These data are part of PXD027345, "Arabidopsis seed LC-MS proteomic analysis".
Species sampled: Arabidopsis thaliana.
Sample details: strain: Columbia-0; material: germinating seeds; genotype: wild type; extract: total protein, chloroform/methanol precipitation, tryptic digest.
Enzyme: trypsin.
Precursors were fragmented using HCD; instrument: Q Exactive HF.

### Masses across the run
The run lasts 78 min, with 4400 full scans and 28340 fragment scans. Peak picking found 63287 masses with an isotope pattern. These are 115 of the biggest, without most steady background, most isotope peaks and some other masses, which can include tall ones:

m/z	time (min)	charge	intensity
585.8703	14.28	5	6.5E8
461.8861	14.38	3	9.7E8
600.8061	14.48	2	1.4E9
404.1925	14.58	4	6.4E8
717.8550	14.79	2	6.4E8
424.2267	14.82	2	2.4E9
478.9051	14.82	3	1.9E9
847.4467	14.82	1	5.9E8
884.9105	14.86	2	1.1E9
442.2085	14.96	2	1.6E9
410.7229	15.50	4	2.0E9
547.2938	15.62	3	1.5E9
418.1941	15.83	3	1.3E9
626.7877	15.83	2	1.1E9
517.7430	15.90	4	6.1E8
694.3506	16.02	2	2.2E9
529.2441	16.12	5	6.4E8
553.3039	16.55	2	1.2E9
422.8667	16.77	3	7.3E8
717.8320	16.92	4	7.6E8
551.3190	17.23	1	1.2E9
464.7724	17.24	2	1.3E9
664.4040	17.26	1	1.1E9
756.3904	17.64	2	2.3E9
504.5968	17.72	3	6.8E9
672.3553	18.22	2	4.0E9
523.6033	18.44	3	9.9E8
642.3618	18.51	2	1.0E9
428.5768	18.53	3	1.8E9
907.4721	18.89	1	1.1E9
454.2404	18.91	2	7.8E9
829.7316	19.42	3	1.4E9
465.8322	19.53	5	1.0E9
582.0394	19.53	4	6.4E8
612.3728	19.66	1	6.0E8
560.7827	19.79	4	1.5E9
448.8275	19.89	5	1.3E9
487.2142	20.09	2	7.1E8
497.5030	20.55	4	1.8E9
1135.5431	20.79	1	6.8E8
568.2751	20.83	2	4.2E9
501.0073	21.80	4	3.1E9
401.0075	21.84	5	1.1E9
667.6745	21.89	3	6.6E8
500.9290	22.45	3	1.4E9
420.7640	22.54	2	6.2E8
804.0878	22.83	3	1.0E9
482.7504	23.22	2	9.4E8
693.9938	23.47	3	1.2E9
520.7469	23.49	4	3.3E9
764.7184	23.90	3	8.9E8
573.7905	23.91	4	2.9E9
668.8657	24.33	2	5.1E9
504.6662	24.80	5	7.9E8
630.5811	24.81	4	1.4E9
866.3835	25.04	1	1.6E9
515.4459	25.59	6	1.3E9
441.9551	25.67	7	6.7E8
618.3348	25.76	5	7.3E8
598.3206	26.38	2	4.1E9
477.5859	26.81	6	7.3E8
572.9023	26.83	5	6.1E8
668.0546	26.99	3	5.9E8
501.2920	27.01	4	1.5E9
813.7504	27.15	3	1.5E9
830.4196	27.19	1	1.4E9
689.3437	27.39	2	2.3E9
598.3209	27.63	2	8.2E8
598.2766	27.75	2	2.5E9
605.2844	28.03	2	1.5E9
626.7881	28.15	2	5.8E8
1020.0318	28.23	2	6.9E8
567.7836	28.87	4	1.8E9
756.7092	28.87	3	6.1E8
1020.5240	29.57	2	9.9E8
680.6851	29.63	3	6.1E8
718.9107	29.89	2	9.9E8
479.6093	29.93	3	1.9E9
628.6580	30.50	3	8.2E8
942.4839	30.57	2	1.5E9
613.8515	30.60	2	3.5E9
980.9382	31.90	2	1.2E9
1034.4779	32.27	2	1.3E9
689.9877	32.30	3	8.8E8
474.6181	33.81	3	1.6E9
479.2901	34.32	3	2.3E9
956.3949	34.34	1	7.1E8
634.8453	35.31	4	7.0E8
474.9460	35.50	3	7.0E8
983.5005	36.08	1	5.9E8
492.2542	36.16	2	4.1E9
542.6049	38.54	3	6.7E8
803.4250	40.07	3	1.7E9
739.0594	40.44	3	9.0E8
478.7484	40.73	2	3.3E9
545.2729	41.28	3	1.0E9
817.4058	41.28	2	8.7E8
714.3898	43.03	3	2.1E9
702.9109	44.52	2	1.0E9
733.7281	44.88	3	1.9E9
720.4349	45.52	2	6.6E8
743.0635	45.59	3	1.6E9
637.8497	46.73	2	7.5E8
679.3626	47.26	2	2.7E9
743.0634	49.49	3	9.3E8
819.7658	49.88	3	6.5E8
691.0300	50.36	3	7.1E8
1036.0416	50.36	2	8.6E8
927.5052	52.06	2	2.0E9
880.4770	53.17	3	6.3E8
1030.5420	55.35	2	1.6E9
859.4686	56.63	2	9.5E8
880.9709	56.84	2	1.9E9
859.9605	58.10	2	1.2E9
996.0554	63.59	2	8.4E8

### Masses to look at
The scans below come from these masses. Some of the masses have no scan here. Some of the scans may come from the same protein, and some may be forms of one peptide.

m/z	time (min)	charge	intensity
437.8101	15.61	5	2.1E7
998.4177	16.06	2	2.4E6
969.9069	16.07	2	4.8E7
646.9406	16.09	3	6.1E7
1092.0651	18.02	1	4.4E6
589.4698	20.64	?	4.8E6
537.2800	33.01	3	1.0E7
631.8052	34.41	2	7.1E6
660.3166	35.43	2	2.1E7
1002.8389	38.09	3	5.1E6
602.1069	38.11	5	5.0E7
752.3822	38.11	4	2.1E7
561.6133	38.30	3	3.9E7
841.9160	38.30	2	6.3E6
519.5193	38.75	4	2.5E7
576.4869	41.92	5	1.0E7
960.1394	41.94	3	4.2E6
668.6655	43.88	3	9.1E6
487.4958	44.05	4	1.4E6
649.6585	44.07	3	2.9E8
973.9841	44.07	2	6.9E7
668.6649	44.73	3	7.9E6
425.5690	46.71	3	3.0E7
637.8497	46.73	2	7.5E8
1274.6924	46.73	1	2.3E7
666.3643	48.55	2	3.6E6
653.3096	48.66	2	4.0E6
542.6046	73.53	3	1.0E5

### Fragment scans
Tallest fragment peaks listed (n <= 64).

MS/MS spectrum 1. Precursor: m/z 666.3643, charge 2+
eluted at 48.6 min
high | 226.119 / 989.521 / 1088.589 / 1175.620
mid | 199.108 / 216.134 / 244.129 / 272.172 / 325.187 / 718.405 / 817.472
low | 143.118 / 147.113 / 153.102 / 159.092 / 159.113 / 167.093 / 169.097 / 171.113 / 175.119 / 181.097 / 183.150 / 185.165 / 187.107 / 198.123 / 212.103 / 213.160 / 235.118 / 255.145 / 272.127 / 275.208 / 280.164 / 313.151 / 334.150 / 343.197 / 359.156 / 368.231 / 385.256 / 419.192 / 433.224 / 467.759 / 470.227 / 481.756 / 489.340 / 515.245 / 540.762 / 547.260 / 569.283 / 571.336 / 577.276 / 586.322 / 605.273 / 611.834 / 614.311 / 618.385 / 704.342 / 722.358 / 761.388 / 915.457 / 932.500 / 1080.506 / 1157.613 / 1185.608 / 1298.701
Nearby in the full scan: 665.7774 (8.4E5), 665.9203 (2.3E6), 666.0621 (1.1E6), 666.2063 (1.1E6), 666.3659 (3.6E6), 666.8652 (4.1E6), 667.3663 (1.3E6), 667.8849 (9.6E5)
Possible peptides:
#1 [+57.0215]-VSVGDVFWIPR | fairly confident
Peaks accounted for: y(1) (175.119); y(2) (272.172); y(3) (385.256); y(4) (571.336); y(5) (718.405); y(6) (817.472); y(7) (932.500); y(8) (989.521); y(9) (1088.589); y(10) (1175.620); b(2) (244.129); b(3) (343.197); b(5) (515.245); b(6) (614.311); b(7) (761.388); y(2)-NH3 (255.145); y(3)-NH3 (368.231); b(2)-H2O (226.119); b(3)-H2O (325.187); a(2) (216.134); a(6) (586.322); internal SV-CO (159.113); internal SV-H2O (169.097); internal SV (187.107); internal VGD (272.127); internal SVGD (359.156); internal GDVF (419.192); internal VFW (433.224); Imm-W (159.092)

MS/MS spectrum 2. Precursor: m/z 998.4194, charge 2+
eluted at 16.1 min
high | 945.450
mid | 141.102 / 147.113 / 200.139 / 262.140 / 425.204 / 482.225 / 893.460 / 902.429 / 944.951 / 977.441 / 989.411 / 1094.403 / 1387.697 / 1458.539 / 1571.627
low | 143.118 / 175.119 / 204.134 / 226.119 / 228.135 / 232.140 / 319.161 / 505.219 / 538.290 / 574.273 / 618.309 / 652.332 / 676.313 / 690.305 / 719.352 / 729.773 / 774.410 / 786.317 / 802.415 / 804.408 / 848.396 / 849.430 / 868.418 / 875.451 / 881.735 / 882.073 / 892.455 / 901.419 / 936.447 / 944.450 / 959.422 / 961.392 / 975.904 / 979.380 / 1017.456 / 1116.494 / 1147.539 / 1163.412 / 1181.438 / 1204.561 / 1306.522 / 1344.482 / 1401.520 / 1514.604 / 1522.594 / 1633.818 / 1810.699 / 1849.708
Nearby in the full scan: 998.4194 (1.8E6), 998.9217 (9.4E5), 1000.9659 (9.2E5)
Possible peptides:
#1 NKGSGSSECEDSYNIYDK | fairly confident
Peaks accounted for: y(1) (147.113); y(2) (262.140); y(3) (425.204); y(4) (538.290); y(5) (652.332); y(7) (902.429); y(8) (1017.456); b(10) (979.380); b(11) (1094.403); b(12) (1181.438); b(13) (1344.482); b(14) (1458.539); b(14)++ (729.773); b(15) (1571.627); b(15)++ (786.317); b(17) (1849.708); b(2)-NH3 (226.119); b(12)-H2O (1163.412); precursor-H2O++ (989.411)

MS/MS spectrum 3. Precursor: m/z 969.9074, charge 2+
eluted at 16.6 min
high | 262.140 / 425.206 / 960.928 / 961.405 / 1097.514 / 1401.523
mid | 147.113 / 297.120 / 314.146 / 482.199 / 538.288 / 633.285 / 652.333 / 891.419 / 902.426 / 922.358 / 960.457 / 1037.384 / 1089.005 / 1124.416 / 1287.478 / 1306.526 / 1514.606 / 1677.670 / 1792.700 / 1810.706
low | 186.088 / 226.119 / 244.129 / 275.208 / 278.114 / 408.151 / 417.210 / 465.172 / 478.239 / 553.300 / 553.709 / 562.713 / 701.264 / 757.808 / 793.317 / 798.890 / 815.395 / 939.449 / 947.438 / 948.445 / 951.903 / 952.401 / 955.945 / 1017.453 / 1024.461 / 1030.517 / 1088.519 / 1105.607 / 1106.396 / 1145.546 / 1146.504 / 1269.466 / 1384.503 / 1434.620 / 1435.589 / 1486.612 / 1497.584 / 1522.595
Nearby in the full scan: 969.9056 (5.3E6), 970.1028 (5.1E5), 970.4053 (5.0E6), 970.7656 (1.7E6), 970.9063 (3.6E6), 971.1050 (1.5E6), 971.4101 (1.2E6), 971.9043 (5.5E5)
Possible peptides:
#1 GSGSSEC[+57.0215]EDSYNIYDKK | fairly confident
Peaks accounted for: y(1) (147.113); y(2) (275.208); y(4) (553.300); y(8) (1030.517); y(9) (1145.546); y(11) (1434.620); b(16) (1792.700)

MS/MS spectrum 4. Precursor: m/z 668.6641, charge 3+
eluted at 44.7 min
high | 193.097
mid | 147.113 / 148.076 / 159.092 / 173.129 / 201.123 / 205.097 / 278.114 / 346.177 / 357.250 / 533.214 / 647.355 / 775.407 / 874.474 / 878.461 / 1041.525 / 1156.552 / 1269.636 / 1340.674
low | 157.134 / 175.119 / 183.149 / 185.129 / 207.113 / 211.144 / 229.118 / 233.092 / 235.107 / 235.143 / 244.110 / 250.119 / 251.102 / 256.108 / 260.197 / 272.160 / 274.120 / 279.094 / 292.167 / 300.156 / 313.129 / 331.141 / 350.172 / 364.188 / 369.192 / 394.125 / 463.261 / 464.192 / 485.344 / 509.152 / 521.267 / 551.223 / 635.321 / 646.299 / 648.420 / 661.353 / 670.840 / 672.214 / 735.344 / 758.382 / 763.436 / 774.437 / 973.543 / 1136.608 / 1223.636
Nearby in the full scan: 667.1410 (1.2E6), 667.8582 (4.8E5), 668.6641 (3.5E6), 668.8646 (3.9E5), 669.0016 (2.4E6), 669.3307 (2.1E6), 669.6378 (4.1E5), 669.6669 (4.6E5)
Possible peptides:
#1 [+57.0215]-YGWSIALDYDDYKPLK | leaning
Peaks accounted for: y(1) (147.113); y(2) (260.197); y(3) (357.250); y(4) (485.344); y(6) (763.436); y(7) (878.461); y(8) (1041.525); y(8)++ (521.267); y(9) (1156.552); y(10) (1269.636); y(10)++ (635.321); y(11) (1340.674); y(11)++ (670.840); b(2) (278.114); b(3) (464.192); b(4) (551.223); b(6) (735.344); b(4)-H2O (533.214); b(5)-H2O (646.299); a(1) (193.097); a(2) (250.119); internal IA-CO (157.134); internal SI-CO (173.129); internal PL-CO (183.149); internal IA (185.129); internal SI (201.123); internal PL (211.144); internal LD (229.118); internal GW (244.110); internal WS-H2O (256.108); internal SIA (272.160); internal WS (274.120); internal YK (292.167); internal ALD (300.156); internal GWS-H2O (313.129); internal GWS (331.141); internal DYD (394.125); internal DYDD (509.152); Imm-W (159.092)

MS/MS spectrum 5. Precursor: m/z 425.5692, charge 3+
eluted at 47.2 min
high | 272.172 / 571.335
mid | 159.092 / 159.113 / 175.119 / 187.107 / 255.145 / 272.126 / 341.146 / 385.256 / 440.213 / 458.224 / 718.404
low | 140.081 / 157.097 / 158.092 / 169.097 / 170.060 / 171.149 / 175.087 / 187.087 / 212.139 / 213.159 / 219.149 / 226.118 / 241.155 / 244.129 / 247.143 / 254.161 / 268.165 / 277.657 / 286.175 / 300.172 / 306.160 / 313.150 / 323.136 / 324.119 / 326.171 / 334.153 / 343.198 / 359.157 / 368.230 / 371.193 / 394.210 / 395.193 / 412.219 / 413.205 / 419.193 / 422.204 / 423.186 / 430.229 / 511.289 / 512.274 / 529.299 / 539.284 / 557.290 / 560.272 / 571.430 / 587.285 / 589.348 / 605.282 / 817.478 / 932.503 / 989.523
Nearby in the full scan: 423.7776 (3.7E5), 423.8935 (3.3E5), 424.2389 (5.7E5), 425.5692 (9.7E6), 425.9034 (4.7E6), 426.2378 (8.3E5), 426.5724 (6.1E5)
Compared with scan 1, the neutral mass is about 57.03 Da lighter. Recurring here: that scan's y(1), y(2), y(3), y(4), y(5), y(6), y(7) and y(8). Shifted by that mass: that scan's b(2) to 187.107, b(3) to 286.175, b(5) to 458.224, b(6) to 557.290.
Possible peptides:
#1 VSVGDVFWIPR | confident
Peaks accounted for: y(1) (175.119); y(2) (272.172); y(3) (385.256); y(4) (571.335); y(5) (718.404); y(6) (817.478); y(7) (932.503); y(8) (989.523); b(2) (187.107); b(3) (286.175); b(4) (343.198); b(5) (458.224); b(6) (557.290); y(1)-NH3 (158.092); y(2)-H2O (254.161); y(2)-NH3 (255.145); y(3)-NH3 (368.230); y(4)-NH3++ (277.657); b(2)-H2O (169.097); b(3)-H2O (268.165); b(5)-H2O (440.213); b(6)-H2O (539.284); a(2) (159.113); a(5) (430.229); a(6) (529.299); internal VG (157.097); internal VF-CO (219.149); internal SVG-H2O (226.118); internal SVG (244.129); internal VF (247.143); internal VGD (272.126); internal WI (300.172); internal FW-CO (306.160); internal FW (334.153); internal SVGD (359.157); internal VGDV (371.193); internal GDVF (419.193); Imm-W (159.092)

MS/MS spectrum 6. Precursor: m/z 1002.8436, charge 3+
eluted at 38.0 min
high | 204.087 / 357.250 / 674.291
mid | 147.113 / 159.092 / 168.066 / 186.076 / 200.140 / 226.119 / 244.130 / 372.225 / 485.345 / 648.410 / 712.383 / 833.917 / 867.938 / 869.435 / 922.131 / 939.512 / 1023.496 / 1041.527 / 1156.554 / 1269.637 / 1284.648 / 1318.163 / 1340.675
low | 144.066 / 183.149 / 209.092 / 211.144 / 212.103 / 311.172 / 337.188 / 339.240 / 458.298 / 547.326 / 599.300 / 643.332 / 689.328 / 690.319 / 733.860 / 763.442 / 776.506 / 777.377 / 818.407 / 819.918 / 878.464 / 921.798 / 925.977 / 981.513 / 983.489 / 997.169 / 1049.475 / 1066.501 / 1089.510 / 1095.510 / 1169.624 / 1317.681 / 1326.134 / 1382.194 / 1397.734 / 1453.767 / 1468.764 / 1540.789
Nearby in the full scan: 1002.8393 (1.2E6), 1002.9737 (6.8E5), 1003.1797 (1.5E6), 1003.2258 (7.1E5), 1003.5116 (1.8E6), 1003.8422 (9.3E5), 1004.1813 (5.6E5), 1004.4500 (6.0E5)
Possible peptides:
#1 KDKPSFDNKYGWSIALDYDDYKPLK | fairly confident
Peaks accounted for: y(1) (147.113); y(3) (357.250); y(4) (485.345); y(5) (648.410); y(6) (763.442); y(7) (878.464); y(8) (1041.527); y(9) (1156.554); y(10) (1269.637); y(11) (1340.675); y(12) (1453.767); y(13) (1540.789); y(23)++ (1382.194); y(23)+++ (921.798); b(2) (244.130); b(3) (372.225); b(7) (818.407); b(12)++ (733.860); b(13)++ (777.377); b(14)++ (833.917); b(15)++ (869.435); b(16)++ (925.977); b(17)++ (983.489); y(3)-H2O (339.240); b(2)-H2O (226.119); precursor-NH3+++ (997.169); internal PL-CO (183.149); internal PL (211.144); internal PSFDNK (689.328); Imm-W (159.092); y(23)+++ isotope (922.131)

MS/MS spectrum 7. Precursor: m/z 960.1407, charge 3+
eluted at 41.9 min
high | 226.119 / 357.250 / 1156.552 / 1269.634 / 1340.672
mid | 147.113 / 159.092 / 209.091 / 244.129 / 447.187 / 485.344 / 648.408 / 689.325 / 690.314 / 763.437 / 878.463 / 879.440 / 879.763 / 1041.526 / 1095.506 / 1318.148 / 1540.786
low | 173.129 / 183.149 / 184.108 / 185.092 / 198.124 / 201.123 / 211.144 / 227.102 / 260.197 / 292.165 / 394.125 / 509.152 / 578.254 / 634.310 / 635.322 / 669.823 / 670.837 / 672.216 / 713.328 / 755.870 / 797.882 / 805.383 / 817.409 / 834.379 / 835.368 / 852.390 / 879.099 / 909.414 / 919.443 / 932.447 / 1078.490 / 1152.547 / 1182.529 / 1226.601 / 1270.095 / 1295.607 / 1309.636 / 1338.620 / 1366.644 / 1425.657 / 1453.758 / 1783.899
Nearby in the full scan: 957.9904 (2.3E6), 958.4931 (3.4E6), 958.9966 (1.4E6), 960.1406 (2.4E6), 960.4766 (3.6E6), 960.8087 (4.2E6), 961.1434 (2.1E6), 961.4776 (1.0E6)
Compared with scan 6, this peptide measures about 128.11 Da lighter. The peaks in common include that scan's y(6), y(7), y(8), y(9), y(10), y(11), y(12) and y(13). Moved by the same mass, divided by the ion's charge: scan 6's b(7) to 690.314 (b(6) here), b(13)++ to 713.328 (b(12)++ here), b(15)++ to 805.383 (b(14)++ here), b(17)++ to 919.443 (b(16)++ here), y(23)++ to 1318.148 (y(22)++ here).
Possible peptides:
#1 DKPSFDNKYGWSIALDYDDYKPLK | confident
Peaks accounted for: y(1) (147.113); y(2) (260.197); y(3) (357.250); y(4) (485.344); y(5) (648.408); y(6) (763.437); y(7) (878.463); y(8) (1041.526); y(9) (1156.552); y(10) (1269.634); y(10)++ (635.322); y(11) (1340.672); y(11)++ (670.837); y(12) (1453.758); y(13) (1540.786); y(15) (1783.899); y(22)++ (1318.148); y(22)+++ (879.099); b(2) (244.129); b(6) (690.314); b(8) (932.447); b(9) (1095.506); b(11) (1338.620); b(12) (1425.657); b(12)++ (713.328); b(14)++ (805.383); b(16)++ (919.443); b(23)++ (1366.644); y(22)-NH3++ (1309.636); b(2)-H2O (226.119); b(2)-NH3 (227.102); b(9)-NH3 (1078.490); internal SI-CO (173.129); internal PL-CO (183.149); internal PS (185.092); internal SI (201.123); internal PL (211.144); internal KY (292.165); internal DYD (394.125); internal PSFD (447.187); internal DYDD (509.152); internal PSFDNK (689.325); Imm-W (159.092); y(22)+++ isotope (879.440)

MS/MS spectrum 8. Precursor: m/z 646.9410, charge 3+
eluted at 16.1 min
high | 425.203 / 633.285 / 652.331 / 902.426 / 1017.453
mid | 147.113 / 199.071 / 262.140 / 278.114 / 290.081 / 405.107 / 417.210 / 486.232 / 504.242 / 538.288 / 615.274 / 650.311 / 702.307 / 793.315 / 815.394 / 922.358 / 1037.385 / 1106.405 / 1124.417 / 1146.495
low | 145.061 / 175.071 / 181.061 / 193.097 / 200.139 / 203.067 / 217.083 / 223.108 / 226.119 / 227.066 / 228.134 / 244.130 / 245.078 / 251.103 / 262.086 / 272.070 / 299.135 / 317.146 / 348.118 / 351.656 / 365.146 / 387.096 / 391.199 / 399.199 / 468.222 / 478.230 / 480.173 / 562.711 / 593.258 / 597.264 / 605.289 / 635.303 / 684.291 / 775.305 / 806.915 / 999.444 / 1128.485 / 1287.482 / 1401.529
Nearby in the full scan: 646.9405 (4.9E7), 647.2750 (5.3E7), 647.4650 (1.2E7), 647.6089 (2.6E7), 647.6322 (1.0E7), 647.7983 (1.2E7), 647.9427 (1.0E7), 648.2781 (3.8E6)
Against scan 2, this peptide measures about 57.02 Da lighter. Recurring here: scan 2's y(1), y(2), y(3), y(4), y(5), y(7) and y(8). Moved by the same mass: scan 2's b(10) to 922.358 (b(9) here), b(11) to 1037.385 (b(10) here), b(12) to 1124.417 (b(11) here), b(13) to 1287.482 (b(12) here), b(14) to 1401.529 (b(13) here).
Possible peptides:
#1 KGSGSSEC[+57.0215]EDSYNIYDK | confident
Peaks accounted for: y(1) (147.113); y(2) (262.140); y(3) (425.203); y(4) (538.288); y(5) (652.331); y(6) (815.394); y(7) (902.426); y(8) (1017.453); y(9) (1146.495); b(5) (417.210); b(6) (504.242); b(7) (633.285); b(7)++ (317.146); b(8) (793.315); b(9) (922.358); b(10) (1037.385); b(11) (1124.417); b(11)++ (562.711); b(12) (1287.482); b(13) (1401.529); y(2)-H2O (244.130); y(5)-NH3 (635.303); y(8)-H2O (999.444); y(9)-H2O (1128.485); b(5)-H2O (399.199); b(6)-H2O (486.232); b(7)-H2O (615.274); b(8)-H2O (775.305); b(11)-H2O (1106.405); a(7) (605.289); internal GS (145.061); internal SS (175.071); internal SE-H2O (199.071); internal NI-CO (200.139); internal DS (203.067); internal SE (217.083); internal SY-CO (223.108); internal ED-H2O (227.066); internal NI (228.134); internal ED (245.078); internal SY (251.103); internal EC[+57.0215]-CO (262.086); internal EC[+57.0215]-H2O (272.070); internal YN (278.114); internal EC[+57.0215] (290.081); internal SYN (365.146); internal C[+57.0215]ED-H2O (387.096); internal YNI (391.199); internal C[+57.0215]ED (405.107); internal SYNI (478.230); internal DSYN (480.173)

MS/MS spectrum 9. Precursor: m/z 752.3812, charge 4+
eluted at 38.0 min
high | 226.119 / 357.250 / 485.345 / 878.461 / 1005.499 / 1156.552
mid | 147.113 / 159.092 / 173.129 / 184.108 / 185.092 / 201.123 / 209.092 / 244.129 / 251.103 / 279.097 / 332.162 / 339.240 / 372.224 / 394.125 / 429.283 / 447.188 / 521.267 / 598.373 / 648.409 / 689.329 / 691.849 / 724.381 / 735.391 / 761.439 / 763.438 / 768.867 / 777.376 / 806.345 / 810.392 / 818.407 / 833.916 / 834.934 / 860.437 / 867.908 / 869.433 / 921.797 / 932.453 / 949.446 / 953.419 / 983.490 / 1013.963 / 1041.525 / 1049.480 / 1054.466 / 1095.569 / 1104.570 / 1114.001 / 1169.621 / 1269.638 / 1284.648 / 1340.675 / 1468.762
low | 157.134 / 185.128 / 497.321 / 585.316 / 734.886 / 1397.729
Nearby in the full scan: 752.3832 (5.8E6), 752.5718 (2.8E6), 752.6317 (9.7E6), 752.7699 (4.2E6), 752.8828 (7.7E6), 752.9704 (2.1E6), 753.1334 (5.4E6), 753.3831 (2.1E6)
The same neutral mass as scan 6, in a different charge state and at about the same time. Recurring here: scan 6's y(5), y(6), y(7), y(8), y(9), y(10), y(11) and y(23)+++.
Possible peptides:
#1 KDKPSFDNKYGWSIALDYDDYKPLK | confident
Peaks accounted for: y(1) (147.113); y(3) (357.250); y(4) (485.345); y(5) (648.409); y(6) (763.438); y(7) (878.461); y(8) (1041.525); y(8)++ (521.267); y(9) (1156.552); y(10) (1269.638); y(11) (1340.675); y(23)+++ (921.797); b(2) (244.129); b(3) (372.224); b(7) (818.407); b(8) (932.453); b(13)++ (777.376); b(14)++ (833.916); b(15)++ (869.433); b(17)++ (983.490); y(3)-H2O (339.240); b(2)-H2O (226.119); b(13)-NH3++ (768.867); internal IA-CO (157.134); internal SI-CO (173.129); internal PS (185.092); internal IA (185.128); internal SI (201.123); internal DY-CO (251.103); internal DY (279.097); internal PSF (332.162); internal DYD (394.125); internal PSFD (447.188); internal PSFDNK (689.329); Imm-W (159.092)

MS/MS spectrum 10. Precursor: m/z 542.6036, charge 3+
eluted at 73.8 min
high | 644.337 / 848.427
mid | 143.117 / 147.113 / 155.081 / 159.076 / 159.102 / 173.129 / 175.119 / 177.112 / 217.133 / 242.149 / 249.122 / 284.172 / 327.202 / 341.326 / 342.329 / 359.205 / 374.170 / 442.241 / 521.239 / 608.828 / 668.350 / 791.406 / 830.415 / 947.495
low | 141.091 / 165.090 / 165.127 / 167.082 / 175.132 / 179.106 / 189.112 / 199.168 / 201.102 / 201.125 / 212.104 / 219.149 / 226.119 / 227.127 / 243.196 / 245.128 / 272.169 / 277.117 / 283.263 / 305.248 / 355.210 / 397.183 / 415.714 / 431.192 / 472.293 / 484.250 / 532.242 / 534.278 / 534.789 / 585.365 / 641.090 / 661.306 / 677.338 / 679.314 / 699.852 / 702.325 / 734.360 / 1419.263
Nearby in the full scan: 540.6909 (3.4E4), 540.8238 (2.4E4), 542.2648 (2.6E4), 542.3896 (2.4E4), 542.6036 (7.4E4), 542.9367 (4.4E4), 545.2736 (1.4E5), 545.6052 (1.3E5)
Possible peptides:
#1 TGPFEFVGFTTSAHK | confident
Peaks accounted for: y(1) (147.113); y(2) (284.172); y(3) (355.210); y(4) (442.241); y(6) (644.337); y(7) (791.406); y(8) (848.427); y(9) (947.495); y(13)++ (734.360); b(2) (159.076); b(5) (532.242); b(6) (679.314); y(8)-H2O (830.415); y(8)-H2O++ (415.714); b(6)-H2O (661.306); internal PFE (374.170); internal TSAH (397.183); internal GPFE (431.192); internal PFEF (521.239)

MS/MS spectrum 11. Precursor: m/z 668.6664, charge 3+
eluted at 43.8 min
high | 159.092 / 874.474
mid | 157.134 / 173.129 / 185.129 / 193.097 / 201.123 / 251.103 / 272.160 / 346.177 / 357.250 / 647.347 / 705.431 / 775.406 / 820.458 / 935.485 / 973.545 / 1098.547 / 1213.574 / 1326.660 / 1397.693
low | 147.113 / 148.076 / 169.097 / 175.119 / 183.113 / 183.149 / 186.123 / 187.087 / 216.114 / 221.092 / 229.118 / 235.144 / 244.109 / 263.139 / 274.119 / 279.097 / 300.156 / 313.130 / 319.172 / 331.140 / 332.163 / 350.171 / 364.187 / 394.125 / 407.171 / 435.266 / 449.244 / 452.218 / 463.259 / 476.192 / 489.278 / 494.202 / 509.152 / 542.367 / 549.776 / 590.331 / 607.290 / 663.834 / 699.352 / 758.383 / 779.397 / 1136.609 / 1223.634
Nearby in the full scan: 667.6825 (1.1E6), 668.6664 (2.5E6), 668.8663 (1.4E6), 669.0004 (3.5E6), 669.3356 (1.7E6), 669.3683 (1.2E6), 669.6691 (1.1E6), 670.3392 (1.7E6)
Possible peptides:
#1 YGWSIALDYDDYK[+57.0215]PLK | fairly confident
Peaks accounted for: y(1) (147.113); y(3) (357.250); y(4) (542.367); y(5) (705.431); y(6) (820.458); y(7) (935.485); y(8) (1098.547); y(8)++ (549.776); y(9) (1213.574); y(10) (1326.660); y(10)++ (663.834); y(11) (1397.693); y(11)++ (699.352); b(2) (221.092); b(3) (407.171); b(4) (494.202); b(5) (607.290); b(4)-H2O (476.192); a(2) (193.097); internal IA-CO (157.134); internal SI-CO (173.129); internal SI-H2O (183.113); internal IA (185.129); internal SI (201.123); internal GW-CO (216.114); internal LD (229.118); internal GW (244.109); internal DY-CO (251.103); internal SIA (272.160); internal WS (274.119); internal DY (279.097); internal ALD (300.156); internal GWS-H2O (313.130); internal GWS (331.140); internal DYD (394.125); internal DYDD (509.152); Imm-W (159.092)

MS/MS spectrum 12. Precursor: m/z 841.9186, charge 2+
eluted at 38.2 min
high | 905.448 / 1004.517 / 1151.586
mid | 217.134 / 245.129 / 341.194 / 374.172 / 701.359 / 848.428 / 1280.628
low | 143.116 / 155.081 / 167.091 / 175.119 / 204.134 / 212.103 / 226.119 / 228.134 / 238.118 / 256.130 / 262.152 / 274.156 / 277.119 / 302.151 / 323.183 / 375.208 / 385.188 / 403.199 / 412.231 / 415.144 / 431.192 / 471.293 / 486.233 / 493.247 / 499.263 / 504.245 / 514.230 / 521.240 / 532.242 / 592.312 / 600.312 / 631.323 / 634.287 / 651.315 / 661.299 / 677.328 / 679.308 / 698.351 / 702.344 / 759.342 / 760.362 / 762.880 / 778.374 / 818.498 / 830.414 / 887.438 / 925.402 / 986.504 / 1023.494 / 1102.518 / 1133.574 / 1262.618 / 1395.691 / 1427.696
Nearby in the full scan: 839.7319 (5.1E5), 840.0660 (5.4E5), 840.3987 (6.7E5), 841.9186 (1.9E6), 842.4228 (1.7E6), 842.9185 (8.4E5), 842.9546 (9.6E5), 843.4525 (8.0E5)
Possible peptides:
#1 TGPFEFVGFTTSAHK[+57.0215] | tentative
#2 TGPFEFVGFTTSAH[+57.0215]K | doubtful
The site of the modification is ambiguous.
Fragments explained for the leading candidate: y(1) (204.134); y(2) (341.194); y(3) (412.231); y(4) (499.263); y(5) (600.312); y(6) (701.359); y(7) (848.428); y(8) (905.448); y(9) (1004.517); y(10) (1151.586); y(11) (1280.628); y(12) (1427.696); y(13)++ (762.880); b(3) (256.130); b(4) (403.199); b(5) (532.242); b(6) (679.308); b(7) (778.374); y(2)-H2O (323.183); y(7)-H2O (830.414); y(8)-H2O (887.438); y(9)-H2O (986.504); y(10)-H2O (1133.574); y(11)-H2O (1262.618); b(3)-H2O (238.118); b(4)-H2O (385.188); b(5)-H2O (514.230); b(6)-H2O (661.299); b(7)-H2O (760.362); a(3) (228.134); a(5) (504.245); a(6) (651.315); internal GP (155.081); internal PF-CO (217.134); internal PF (245.129); internal FE (277.119); internal GPF (302.151); internal PFE (374.172); internal GPFE (431.192); internal PFEF (521.240); internal PFEFVG (677.328)

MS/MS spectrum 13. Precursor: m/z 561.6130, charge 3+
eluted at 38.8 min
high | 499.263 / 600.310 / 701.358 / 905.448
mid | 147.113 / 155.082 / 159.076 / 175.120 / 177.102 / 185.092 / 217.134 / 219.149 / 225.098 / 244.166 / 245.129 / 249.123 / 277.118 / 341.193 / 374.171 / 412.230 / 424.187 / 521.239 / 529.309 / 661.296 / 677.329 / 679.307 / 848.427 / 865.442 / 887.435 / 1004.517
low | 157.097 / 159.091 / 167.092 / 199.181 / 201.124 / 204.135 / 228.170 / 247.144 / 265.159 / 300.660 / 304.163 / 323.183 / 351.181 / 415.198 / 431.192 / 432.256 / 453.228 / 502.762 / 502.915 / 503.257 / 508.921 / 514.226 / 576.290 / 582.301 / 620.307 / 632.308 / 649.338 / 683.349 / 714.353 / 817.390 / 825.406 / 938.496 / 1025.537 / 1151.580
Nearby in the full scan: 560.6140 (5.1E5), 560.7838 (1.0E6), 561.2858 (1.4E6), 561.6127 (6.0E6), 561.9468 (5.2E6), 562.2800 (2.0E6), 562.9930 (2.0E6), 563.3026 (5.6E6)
Against scan 10, the neutral mass is about 57.03 Da heavier. Shared peaks include scan 10's b(2), b(6) and y(1). Moved by the same mass: scan 10's y(2) to 341.193, y(3) to 412.230, y(4) to 499.263, y(6) to 701.358, y(7) to 848.427.
Possible peptides:
#1 TGPFEFVGFTTSAH[+57.0215]K | tentative
#2 TGPFEFVGFTTSAHK[+57.0215] | doubtful
The site of the modification is ambiguous.
Fragments explained for the leading candidate: y(1) (147.113); y(2) (341.193); y(3) (412.230); y(4) (499.263); y(5) (600.310); y(5)++ (300.660); y(6) (701.358); y(6)++ (351.181); y(7) (848.427); y(8) (905.448); y(8)++ (453.228); y(9) (1004.517); y(9)++ (502.762); y(10) (1151.580); y(10)++ (576.290); y(12)++ (714.353); y(13)+++ (508.921); b(2) (159.076); b(6) (679.307); y(2)-H2O (323.183); y(5)-H2O (582.301); y(6)-H2O (683.349); y(8)-H2O (887.435); y(11)-NH3++ (632.308); b(5)-H2O (514.226); b(6)-H2O (661.296); b(8)-H2O (817.390); internal GP (155.082); internal VG (157.097); internal PF-CO (217.134); internal FV-CO (219.149); internal PF (245.129); internal FV (247.144); internal FT (249.123); internal FE (277.118); internal PFE (374.171); internal FEF (424.187); internal GPFE (431.192); internal PFEF (521.239); internal PFEFV (620.307); internal PFEFVG (677.329)

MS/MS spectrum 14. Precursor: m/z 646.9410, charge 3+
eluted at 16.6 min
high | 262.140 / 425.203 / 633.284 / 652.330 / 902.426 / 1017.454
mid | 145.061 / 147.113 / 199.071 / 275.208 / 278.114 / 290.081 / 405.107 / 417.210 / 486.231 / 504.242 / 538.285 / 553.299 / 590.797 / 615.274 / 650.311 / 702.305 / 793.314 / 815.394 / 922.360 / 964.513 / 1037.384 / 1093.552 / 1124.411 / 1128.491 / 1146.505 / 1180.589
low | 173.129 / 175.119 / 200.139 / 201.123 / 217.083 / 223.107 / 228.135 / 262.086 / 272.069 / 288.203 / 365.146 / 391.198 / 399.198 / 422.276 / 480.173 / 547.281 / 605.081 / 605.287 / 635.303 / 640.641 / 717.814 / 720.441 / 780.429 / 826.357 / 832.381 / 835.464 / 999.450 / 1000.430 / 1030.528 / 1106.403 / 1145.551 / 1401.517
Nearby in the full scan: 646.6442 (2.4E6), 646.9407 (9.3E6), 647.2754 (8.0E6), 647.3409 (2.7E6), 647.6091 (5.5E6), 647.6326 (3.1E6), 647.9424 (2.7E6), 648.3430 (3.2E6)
The same neutral mass as scan 3, in a different charge state and at about the same time. Recurring here: that scan's y(1), y(2), y(4), y(8) and y(9).
Possible peptides:
#1 GSGSSEC[+57.0215]EDSYNIYDKK | fairly confident
Peaks accounted for: y(1) (147.113); y(2) (275.208); y(4) (553.299); y(6) (780.429); y(8) (1030.528); y(9) (1145.551); y(11)++ (717.814); b(2) (145.061)

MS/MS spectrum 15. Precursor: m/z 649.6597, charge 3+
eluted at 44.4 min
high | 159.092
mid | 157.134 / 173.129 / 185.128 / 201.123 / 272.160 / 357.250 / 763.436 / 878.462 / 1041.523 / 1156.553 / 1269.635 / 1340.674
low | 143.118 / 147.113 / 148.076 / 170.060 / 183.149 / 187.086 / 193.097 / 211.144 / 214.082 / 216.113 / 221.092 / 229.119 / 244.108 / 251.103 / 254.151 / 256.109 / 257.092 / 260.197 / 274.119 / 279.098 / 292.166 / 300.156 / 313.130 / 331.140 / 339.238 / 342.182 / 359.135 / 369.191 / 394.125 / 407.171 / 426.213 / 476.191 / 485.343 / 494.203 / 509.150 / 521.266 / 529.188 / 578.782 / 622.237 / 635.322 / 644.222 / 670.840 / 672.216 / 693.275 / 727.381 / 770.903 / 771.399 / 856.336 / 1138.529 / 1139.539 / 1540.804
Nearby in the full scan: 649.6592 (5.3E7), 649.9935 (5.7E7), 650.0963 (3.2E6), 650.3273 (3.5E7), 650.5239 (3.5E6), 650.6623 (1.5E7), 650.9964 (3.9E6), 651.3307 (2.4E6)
Against scan 11, the neutral mass is about 57.02 Da lighter. The peaks in common include scan 11's b(2), b(3), b(4), y(1) and y(3). Shifted by that mass, divided by the ion's charge: that scan's y(4) to 485.343, y(6) to 763.436, y(7) to 878.462, y(8) to 1041.523, y(8)++ to 521.266.
Possible peptides:
#1 YGWSIALDYDDYKPLK | confident
Peaks accounted for: y(1) (147.113); y(2) (260.197); y(3) (357.250); y(4) (485.343); y(6) (763.436); y(7) (878.462); y(8) (1041.523); y(8)++ (521.266); y(9) (1156.553); y(9)++ (578.782); y(10) (1269.635); y(10)++ (635.322); y(11) (1340.674); y(11)++ (670.840); y(12)++ (727.381); y(13)++ (770.903); b(2) (221.092); b(3) (407.171); b(4) (494.203); y(3)-H2O (339.238); b(4)-H2O (476.191); a(2) (193.097); internal IA-CO (157.134); internal SI-CO (173.129); internal PL-CO (183.149); internal IA (185.128); internal SI (201.123); internal PL (211.144); internal GW-CO (216.113); internal LD (229.119); internal GW (244.108); internal DY-CO (251.103); internal SIA-H2O (254.151); internal WS-H2O (256.109); internal SIA (272.160); internal WS (274.119); internal DY (279.098); internal YK (292.166); internal ALD (300.156); internal GWS-H2O (313.130); internal GWS (331.140); internal DYD (394.125); internal DYDD (509.150); Imm-W (159.092); y(13)++ isotope (771.399)

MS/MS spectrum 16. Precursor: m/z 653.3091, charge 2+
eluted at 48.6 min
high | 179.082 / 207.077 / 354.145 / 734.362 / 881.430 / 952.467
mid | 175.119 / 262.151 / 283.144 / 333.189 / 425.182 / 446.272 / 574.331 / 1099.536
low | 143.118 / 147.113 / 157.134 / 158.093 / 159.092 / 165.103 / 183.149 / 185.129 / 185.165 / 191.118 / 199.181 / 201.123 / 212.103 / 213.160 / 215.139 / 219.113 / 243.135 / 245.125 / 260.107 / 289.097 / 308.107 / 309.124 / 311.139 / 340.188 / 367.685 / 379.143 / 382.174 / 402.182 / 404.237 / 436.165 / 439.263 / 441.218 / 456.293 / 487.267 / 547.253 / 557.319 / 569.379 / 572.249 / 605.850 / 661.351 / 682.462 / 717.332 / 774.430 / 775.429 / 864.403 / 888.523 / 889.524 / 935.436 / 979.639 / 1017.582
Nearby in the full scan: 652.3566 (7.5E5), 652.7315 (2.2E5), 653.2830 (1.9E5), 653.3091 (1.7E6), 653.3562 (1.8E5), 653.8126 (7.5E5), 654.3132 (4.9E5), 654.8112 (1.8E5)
Possible peptides:
#1 [+43.0058]-YFAFC[+57.0215]QIASR | fairly confident
Peaks accounted for: y(1) (175.119); y(2) (262.151); y(3) (333.189); y(4) (446.272); y(5) (574.331); y(6) (734.362); y(6)++ (367.685); y(7) (881.430); y(7)++ (441.218); y(8) (952.467); y(9) (1099.536); b(1) (207.077); b(2) (354.145); b(3) (425.182); b(4) (572.249); y(1)-NH3 (158.093); y(2)-NH3 (245.125); y(6)-NH3 (717.332); y(7)-NH3 (864.403); y(8)-NH3 (935.436); a(1) (179.082); internal IA-CO (157.134); internal IA (185.129); internal FA-CO (191.118); internal FA (219.113); internal C[+57.0215]Q (289.097); internal FC[+57.0215] (308.107); internal AFC[+57.0215] (379.143); internal C[+57.0215]QI (402.182); internal FC[+57.0215]Q (436.165)

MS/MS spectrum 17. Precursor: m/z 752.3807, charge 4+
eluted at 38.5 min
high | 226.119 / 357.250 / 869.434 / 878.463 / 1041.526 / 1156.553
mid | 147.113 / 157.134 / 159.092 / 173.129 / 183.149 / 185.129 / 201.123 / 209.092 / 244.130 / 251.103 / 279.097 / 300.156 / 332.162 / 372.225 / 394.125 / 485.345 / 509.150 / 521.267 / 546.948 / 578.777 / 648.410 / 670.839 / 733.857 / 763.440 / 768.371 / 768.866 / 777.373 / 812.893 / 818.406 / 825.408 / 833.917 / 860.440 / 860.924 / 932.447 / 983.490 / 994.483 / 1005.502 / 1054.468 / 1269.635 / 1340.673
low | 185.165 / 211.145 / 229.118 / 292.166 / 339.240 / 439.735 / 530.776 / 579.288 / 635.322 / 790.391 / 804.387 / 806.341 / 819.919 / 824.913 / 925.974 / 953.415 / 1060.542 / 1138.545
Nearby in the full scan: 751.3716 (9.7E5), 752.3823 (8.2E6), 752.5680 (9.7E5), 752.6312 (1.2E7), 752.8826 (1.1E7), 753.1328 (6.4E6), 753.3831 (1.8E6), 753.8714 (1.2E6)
The same precursor as scan 9. Recurring here: that scan's y(5), y(6), y(7), y(8), y(8)++, y(9), y(10) and y(11).
Possible peptides:
#1 KDKPSFDNKYGWSIALDYDDYKPLK | confident
Peaks accounted for: y(1) (147.113); y(3) (357.250); y(4) (485.345); y(5) (648.410); y(6) (763.440); y(7) (878.463); y(7)++ (439.735); y(8) (1041.526); y(8)++ (521.267); y(9) (1156.553); y(9)++ (578.777); y(10) (1269.635); y(10)++ (635.322); y(11) (1340.673); y(11)++ (670.839); b(2) (244.130); b(3) (372.225); b(7) (818.406); b(8) (932.447); b(9) (1060.542); b(9)++ (530.776); b(12)++ (733.857); b(13)++ (777.373); b(14)++ (833.917); b(15)++ (869.434); b(16)++ (925.974); b(17)++ (983.490); y(3)-H2O (339.240); y(9)-H2O (1138.545); b(2)-H2O (226.119); b(13)-H2O++ (768.371); b(13)-NH3++ (768.866); b(14)-H2O++ (824.913); b(14)-NH3++ (825.408); b(15)-NH3++ (860.924); internal IA-CO (157.134); internal SI-CO (173.129); internal PL-CO (183.149); internal IA (185.129); internal SI (201.123); internal PL (211.145); internal LD (229.118); internal DY-CO (251.103); internal DY (279.097); internal KY (292.166); internal ALD (300.156); internal PSF (332.162); internal DYD (394.125); internal DYDD (509.150); Imm-W (159.092)

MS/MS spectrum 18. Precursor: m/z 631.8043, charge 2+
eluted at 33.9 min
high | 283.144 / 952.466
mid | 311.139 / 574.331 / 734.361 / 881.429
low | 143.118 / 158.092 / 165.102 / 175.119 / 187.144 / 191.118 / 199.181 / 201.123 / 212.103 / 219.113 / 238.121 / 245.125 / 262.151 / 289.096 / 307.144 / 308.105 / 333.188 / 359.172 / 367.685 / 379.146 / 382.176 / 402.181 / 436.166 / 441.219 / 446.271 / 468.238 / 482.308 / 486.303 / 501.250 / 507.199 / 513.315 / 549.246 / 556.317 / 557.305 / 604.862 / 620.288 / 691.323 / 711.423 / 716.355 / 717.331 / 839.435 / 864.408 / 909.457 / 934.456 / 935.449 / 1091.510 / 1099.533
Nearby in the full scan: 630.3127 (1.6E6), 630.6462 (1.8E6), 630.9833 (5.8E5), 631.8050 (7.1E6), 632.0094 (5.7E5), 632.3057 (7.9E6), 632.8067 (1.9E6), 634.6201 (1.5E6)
Against scan 16, this peptide measures about 43.01 Da lighter. Recurring here: scan 16's y(4), y(5), y(6), y(6)++, y(7), y(7)++, y(8) and y(9). Moved by the same mass: that scan's b(2) to 311.139, b(3) to 382.176.
Possible peptides:
#1 YFAFC[+57.0215]QIASR | confident
Peaks accounted for: y(1) (175.119); y(2) (262.151); y(3) (333.188); y(4) (446.271); y(5) (574.331); y(6) (734.361); y(6)++ (367.685); y(7) (881.429); y(7)++ (441.219); y(8) (952.466); y(9) (1099.533); b(2) (311.139); b(3) (382.176); y(1)-NH3 (158.092); y(2)-NH3 (245.125); y(5)-H2O (556.317); y(5)-NH3 (557.305); y(6)-H2O (716.355); y(6)-NH3 (717.331); y(6)-NH3++ (359.172); y(7)-NH3 (864.408); y(8)-H2O (934.456); y(8)-NH3 (935.449); a(2) (283.144); internal FA-CO (191.118); internal FA (219.113); internal C[+57.0215]Q (289.096); internal FC[+57.0215] (308.105); internal AFC[+57.0215] (379.146); internal C[+57.0215]QI (402.181); internal FC[+57.0215]Q (436.166); internal AFC[+57.0215]Q (507.199); internal FC[+57.0215]QI (549.246)

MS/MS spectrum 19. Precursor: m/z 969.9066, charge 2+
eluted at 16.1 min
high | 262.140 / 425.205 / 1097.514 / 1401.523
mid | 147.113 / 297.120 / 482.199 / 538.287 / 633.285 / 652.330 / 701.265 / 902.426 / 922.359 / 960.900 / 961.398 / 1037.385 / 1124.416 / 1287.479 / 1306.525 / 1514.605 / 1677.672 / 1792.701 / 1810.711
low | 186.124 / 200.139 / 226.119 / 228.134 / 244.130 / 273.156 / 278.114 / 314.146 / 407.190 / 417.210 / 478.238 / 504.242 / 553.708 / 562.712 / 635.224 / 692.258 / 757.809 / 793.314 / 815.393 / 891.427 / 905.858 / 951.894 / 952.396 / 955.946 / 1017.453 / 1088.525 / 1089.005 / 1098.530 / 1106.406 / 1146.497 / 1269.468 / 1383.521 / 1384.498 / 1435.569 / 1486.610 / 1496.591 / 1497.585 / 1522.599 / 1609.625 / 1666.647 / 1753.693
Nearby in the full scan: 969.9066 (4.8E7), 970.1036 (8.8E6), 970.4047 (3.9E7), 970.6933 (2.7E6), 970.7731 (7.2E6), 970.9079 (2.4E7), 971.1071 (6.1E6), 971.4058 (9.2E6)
Same neutral mass as scan 8, at another charge and at about the same time. The peaks in common include scan 8's y(2), y(3), y(4), y(5), y(6), y(7), y(8) and y(9).
Possible peptides:
#1 KGSGSSEC[+57.0215]EDSYNIYDK | confident
Peaks accounted for: y(1) (147.113); y(2) (262.140); y(3) (425.205); y(4) (538.287); y(5) (652.330); y(6) (815.393); y(7) (902.426); y(8) (1017.453); y(9) (1146.497); y(10) (1306.525); y(11) (1435.569); y(12) (1522.599); y(13) (1609.625); y(14) (1666.647); y(15) (1753.693); y(16) (1810.711); y(16)++ (905.858); b(2) (186.124); b(3) (273.156); b(5) (417.210); b(6) (504.242); b(7) (633.285); b(8) (793.314); b(9) (922.359); b(10) (1037.385); b(11) (1124.416); b(11)++ (562.712); b(12) (1287.479); b(13) (1401.523); b(13)++ (701.265); b(14) (1514.605); b(14)++ (757.809); b(15) (1677.672); b(16) (1792.701); y(2)-H2O (244.130); y(3)-H2O (407.190); b(11)-H2O (1106.406); b(11)-H2O++ (553.708); b(12)-H2O (1269.468); b(13)-H2O (1383.521); b(13)-NH3 (1384.498); b(13)-H2O++ (692.258); b(14)-H2O (1496.591); b(14)-NH3 (1497.585); a(14) (1486.610); precursor-H2O++ (960.900); precursor-NH3++ (961.398); internal NI-CO (200.139); internal NI (228.134); internal YN (278.114)

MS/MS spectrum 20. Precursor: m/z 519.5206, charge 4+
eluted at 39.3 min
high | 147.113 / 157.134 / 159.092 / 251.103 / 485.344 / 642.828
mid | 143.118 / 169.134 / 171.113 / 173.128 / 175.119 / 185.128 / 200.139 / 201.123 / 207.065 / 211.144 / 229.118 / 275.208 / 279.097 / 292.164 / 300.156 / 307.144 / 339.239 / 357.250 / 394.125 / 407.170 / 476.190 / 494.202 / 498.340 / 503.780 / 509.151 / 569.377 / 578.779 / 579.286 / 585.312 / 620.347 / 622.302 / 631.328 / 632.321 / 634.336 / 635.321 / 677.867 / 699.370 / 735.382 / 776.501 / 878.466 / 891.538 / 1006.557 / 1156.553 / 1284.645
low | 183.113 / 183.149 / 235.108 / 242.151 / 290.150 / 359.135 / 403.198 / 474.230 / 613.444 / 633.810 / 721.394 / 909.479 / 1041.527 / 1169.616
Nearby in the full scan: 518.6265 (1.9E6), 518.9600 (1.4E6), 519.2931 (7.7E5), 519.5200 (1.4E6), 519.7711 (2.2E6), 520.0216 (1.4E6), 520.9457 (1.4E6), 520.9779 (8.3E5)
Possible peptides: unassigned

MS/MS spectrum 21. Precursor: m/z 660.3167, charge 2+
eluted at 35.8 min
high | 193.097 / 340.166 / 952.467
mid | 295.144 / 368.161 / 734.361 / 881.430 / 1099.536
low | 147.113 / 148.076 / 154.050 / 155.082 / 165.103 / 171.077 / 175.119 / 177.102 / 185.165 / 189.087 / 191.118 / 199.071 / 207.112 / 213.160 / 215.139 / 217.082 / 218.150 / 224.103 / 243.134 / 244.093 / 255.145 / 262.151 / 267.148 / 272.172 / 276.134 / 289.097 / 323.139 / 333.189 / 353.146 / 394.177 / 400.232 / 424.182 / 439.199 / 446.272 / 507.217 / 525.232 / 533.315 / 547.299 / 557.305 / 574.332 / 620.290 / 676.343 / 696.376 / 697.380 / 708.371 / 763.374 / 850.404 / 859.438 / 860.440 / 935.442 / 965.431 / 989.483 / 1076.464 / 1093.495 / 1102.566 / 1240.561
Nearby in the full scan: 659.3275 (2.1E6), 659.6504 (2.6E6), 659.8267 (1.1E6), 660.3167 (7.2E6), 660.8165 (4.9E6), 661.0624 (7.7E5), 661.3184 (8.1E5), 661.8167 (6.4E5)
Compared with scan 18, this peptide measures about 57.02 Da heavier. Shared peaks include that scan's y(2), y(3), y(4), y(5), y(6), y(7), y(8) and y(9). Moved by the same mass: that scan's b(2) to 368.161, b(3) to 439.199.
Possible peptides:
#1 [+57.0215]-YFAFC[+57.0215]QIASR | fairly confident
Peaks accounted for: y(1) (175.119); y(2) (262.151); y(3) (333.189); y(4) (446.272); y(5) (574.332); y(6) (734.361); y(7) (881.430); y(8) (952.467); y(9) (1099.536); b(2) (368.161); b(3) (439.199); y(5)-NH3 (557.305); y(8)-NH3 (935.442); a(1) (193.097); a(2) (340.166); internal C[+57.0215]Q (289.097)

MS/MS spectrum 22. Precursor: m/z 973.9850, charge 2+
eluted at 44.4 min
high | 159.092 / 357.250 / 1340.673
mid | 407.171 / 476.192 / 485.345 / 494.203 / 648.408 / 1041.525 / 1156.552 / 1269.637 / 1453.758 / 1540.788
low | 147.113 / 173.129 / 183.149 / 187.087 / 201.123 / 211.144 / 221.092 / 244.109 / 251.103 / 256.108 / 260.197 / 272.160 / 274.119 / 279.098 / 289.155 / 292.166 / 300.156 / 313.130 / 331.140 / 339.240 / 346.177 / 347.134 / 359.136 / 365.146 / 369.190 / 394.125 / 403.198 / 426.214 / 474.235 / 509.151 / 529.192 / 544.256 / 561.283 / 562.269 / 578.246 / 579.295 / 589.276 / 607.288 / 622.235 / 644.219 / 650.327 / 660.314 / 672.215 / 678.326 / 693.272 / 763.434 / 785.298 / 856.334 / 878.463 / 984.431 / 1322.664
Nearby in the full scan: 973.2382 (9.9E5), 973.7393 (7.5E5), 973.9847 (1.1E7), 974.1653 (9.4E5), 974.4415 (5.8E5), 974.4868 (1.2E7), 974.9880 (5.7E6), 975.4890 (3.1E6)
Same neutral mass as scan 15, in a different charge state and at about the same time. Shared peaks include that scan's y(3), y(4), y(6), y(7), y(8), y(9), y(10) and y(11).
Possible peptides:
#1 YGWSIALDYDDYKPLK | confident
Peaks accounted for: y(1) (147.113); y(2) (260.197); y(3) (357.250); y(4) (485.345); y(5) (648.408); y(6) (763.434); y(7) (878.463); y(8) (1041.525); y(9) (1156.552); y(10) (1269.637); y(11) (1340.673); y(12) (1453.758); y(13) (1540.788); b(2) (221.092); b(3) (407.171); b(4) (494.203); b(5) (607.288); b(6) (678.326); y(3)-H2O (339.240); y(11)-H2O (1322.664); b(4)-H2O (476.192); b(5)-H2O (589.276); b(6)-H2O (660.314); a(5) (579.295); a(6) (650.327); internal SI-CO (173.129); internal PL-CO (183.149); internal SI (201.123); internal PL (211.144); internal GW (244.109); internal DY-CO (251.103); internal WS-H2O (256.108); internal SIA (272.160); internal WS (274.119); internal DY (279.098); internal YK (292.166); internal ALD (300.156); internal GWS-H2O (313.130); internal GWS (331.140); internal DYD (394.125); internal DYDD (509.151); Imm-W (159.092)

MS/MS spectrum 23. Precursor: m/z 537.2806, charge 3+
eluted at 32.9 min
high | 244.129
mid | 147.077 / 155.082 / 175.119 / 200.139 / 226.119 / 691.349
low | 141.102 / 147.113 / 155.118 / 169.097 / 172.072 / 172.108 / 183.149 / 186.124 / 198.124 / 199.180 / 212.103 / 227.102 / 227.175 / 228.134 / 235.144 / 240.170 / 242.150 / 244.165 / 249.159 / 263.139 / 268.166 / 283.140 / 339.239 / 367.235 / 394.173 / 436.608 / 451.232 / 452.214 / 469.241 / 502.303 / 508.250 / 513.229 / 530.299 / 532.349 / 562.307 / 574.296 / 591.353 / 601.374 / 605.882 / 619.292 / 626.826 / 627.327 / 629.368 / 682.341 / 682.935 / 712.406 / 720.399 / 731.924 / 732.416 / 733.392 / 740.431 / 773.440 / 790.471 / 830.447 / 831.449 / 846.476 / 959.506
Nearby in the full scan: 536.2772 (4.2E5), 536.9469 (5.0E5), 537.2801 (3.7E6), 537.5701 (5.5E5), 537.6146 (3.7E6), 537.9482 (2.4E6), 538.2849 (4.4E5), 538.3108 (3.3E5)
Possible peptides:
#1 GPIVYVTEGPQPQPQ | confident
Peaks accounted for: y(1) (147.077); y(2) (244.129); y(4) (469.241); b(2) (155.082); b(3) (268.166); b(4) (367.235); b(5) (530.299); b(6) (629.368); y(2)-H2O (226.119); y(2)-NH3 (227.102); y(4)-H2O (451.232); y(4)-NH3 (452.214); b(7)-H2O (712.406); a(3) (240.170); a(4) (339.239); a(5) (502.303); a(6) (601.374); internal GPQ (283.140)

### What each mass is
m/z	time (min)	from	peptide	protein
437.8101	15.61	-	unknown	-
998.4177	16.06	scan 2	NKGSGSSECEDSYNIYDK	At2g28490
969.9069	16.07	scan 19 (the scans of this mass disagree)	KGSGSSEC[+57.0215]EDSYNIYDK	At2g28490
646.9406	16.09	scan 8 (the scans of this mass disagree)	KGSGSSEC[+57.0215]EDSYNIYDK	At2g28490
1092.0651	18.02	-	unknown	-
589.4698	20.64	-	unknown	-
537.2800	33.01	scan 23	GPIVYVTEGPQPQPQ	At2g28490
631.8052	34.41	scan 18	YFAFC[+57.0215]QIASR	At2g28490
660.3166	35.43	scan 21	[+57.0215]-YFAFC[+57.0215]QIASR	At2g28490
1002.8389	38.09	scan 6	KDKPSFDNKYGWSIALDYDDYKPLK	At2g28490
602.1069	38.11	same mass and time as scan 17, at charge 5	KDKPSFDNKYGWSIALDYDDYKPLK	At2g28490
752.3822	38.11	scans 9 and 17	KDKPSFDNKYGWSIALDYDDYKPLK	At2g28490
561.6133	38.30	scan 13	TGPFEFVGFTTSAH[+57.0215]K (uncertain)	At2g28490, if the peptide is right
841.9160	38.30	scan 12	TGPFEFVGFTTSAHK[+57.0215] (only a guess)	At2g28490, if the peptide is right
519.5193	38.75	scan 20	unknown	-
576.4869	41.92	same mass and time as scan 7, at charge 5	DKPSFDNKYGWSIALDYDDYKPLK	At2g28490
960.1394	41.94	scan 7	DKPSFDNKYGWSIALDYDDYKPLK	At2g28490
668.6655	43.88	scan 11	YGWSIALDYDDYK[+57.0215]PLK	At2g28490
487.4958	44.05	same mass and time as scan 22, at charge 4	YGWSIALDYDDYKPLK	At2g28490
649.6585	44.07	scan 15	YGWSIALDYDDYKPLK	At2g28490
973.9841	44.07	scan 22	YGWSIALDYDDYKPLK	At2g28490
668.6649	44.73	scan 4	[+57.0215]-YGWSIALDYDDYKPLK (uncertain)	At2g28490, if the peptide is right
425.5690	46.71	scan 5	VSVGDVFWIPR	At2g28490
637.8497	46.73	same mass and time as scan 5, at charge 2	VSVGDVFWIPR	At2g28490
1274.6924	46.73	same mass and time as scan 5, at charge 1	VSVGDVFWIPR	At2g28490
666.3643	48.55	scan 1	[+57.0215]-VSVGDVFWIPR	At2g28490
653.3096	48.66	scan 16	[+43.0058]-YFAFC[+57.0215]QIASR	At2g28490
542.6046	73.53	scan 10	TGPFEFVGFTTSAHK	At2g28490

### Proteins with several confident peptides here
- Scans 1, 2, 3, 5, 6, 7, 8, 9, 10, 11, 14, 15, 16, 17, 18, 19, 21, 22 and 23: 10 peptides of Vicilin-like seed storage protein At2g28490 (At2g28490, Q9SK09). These scans cover residues 247-261, 317-359 and 412-447 of its 511 residues. Scans 4, 12 and 13 may belong here too.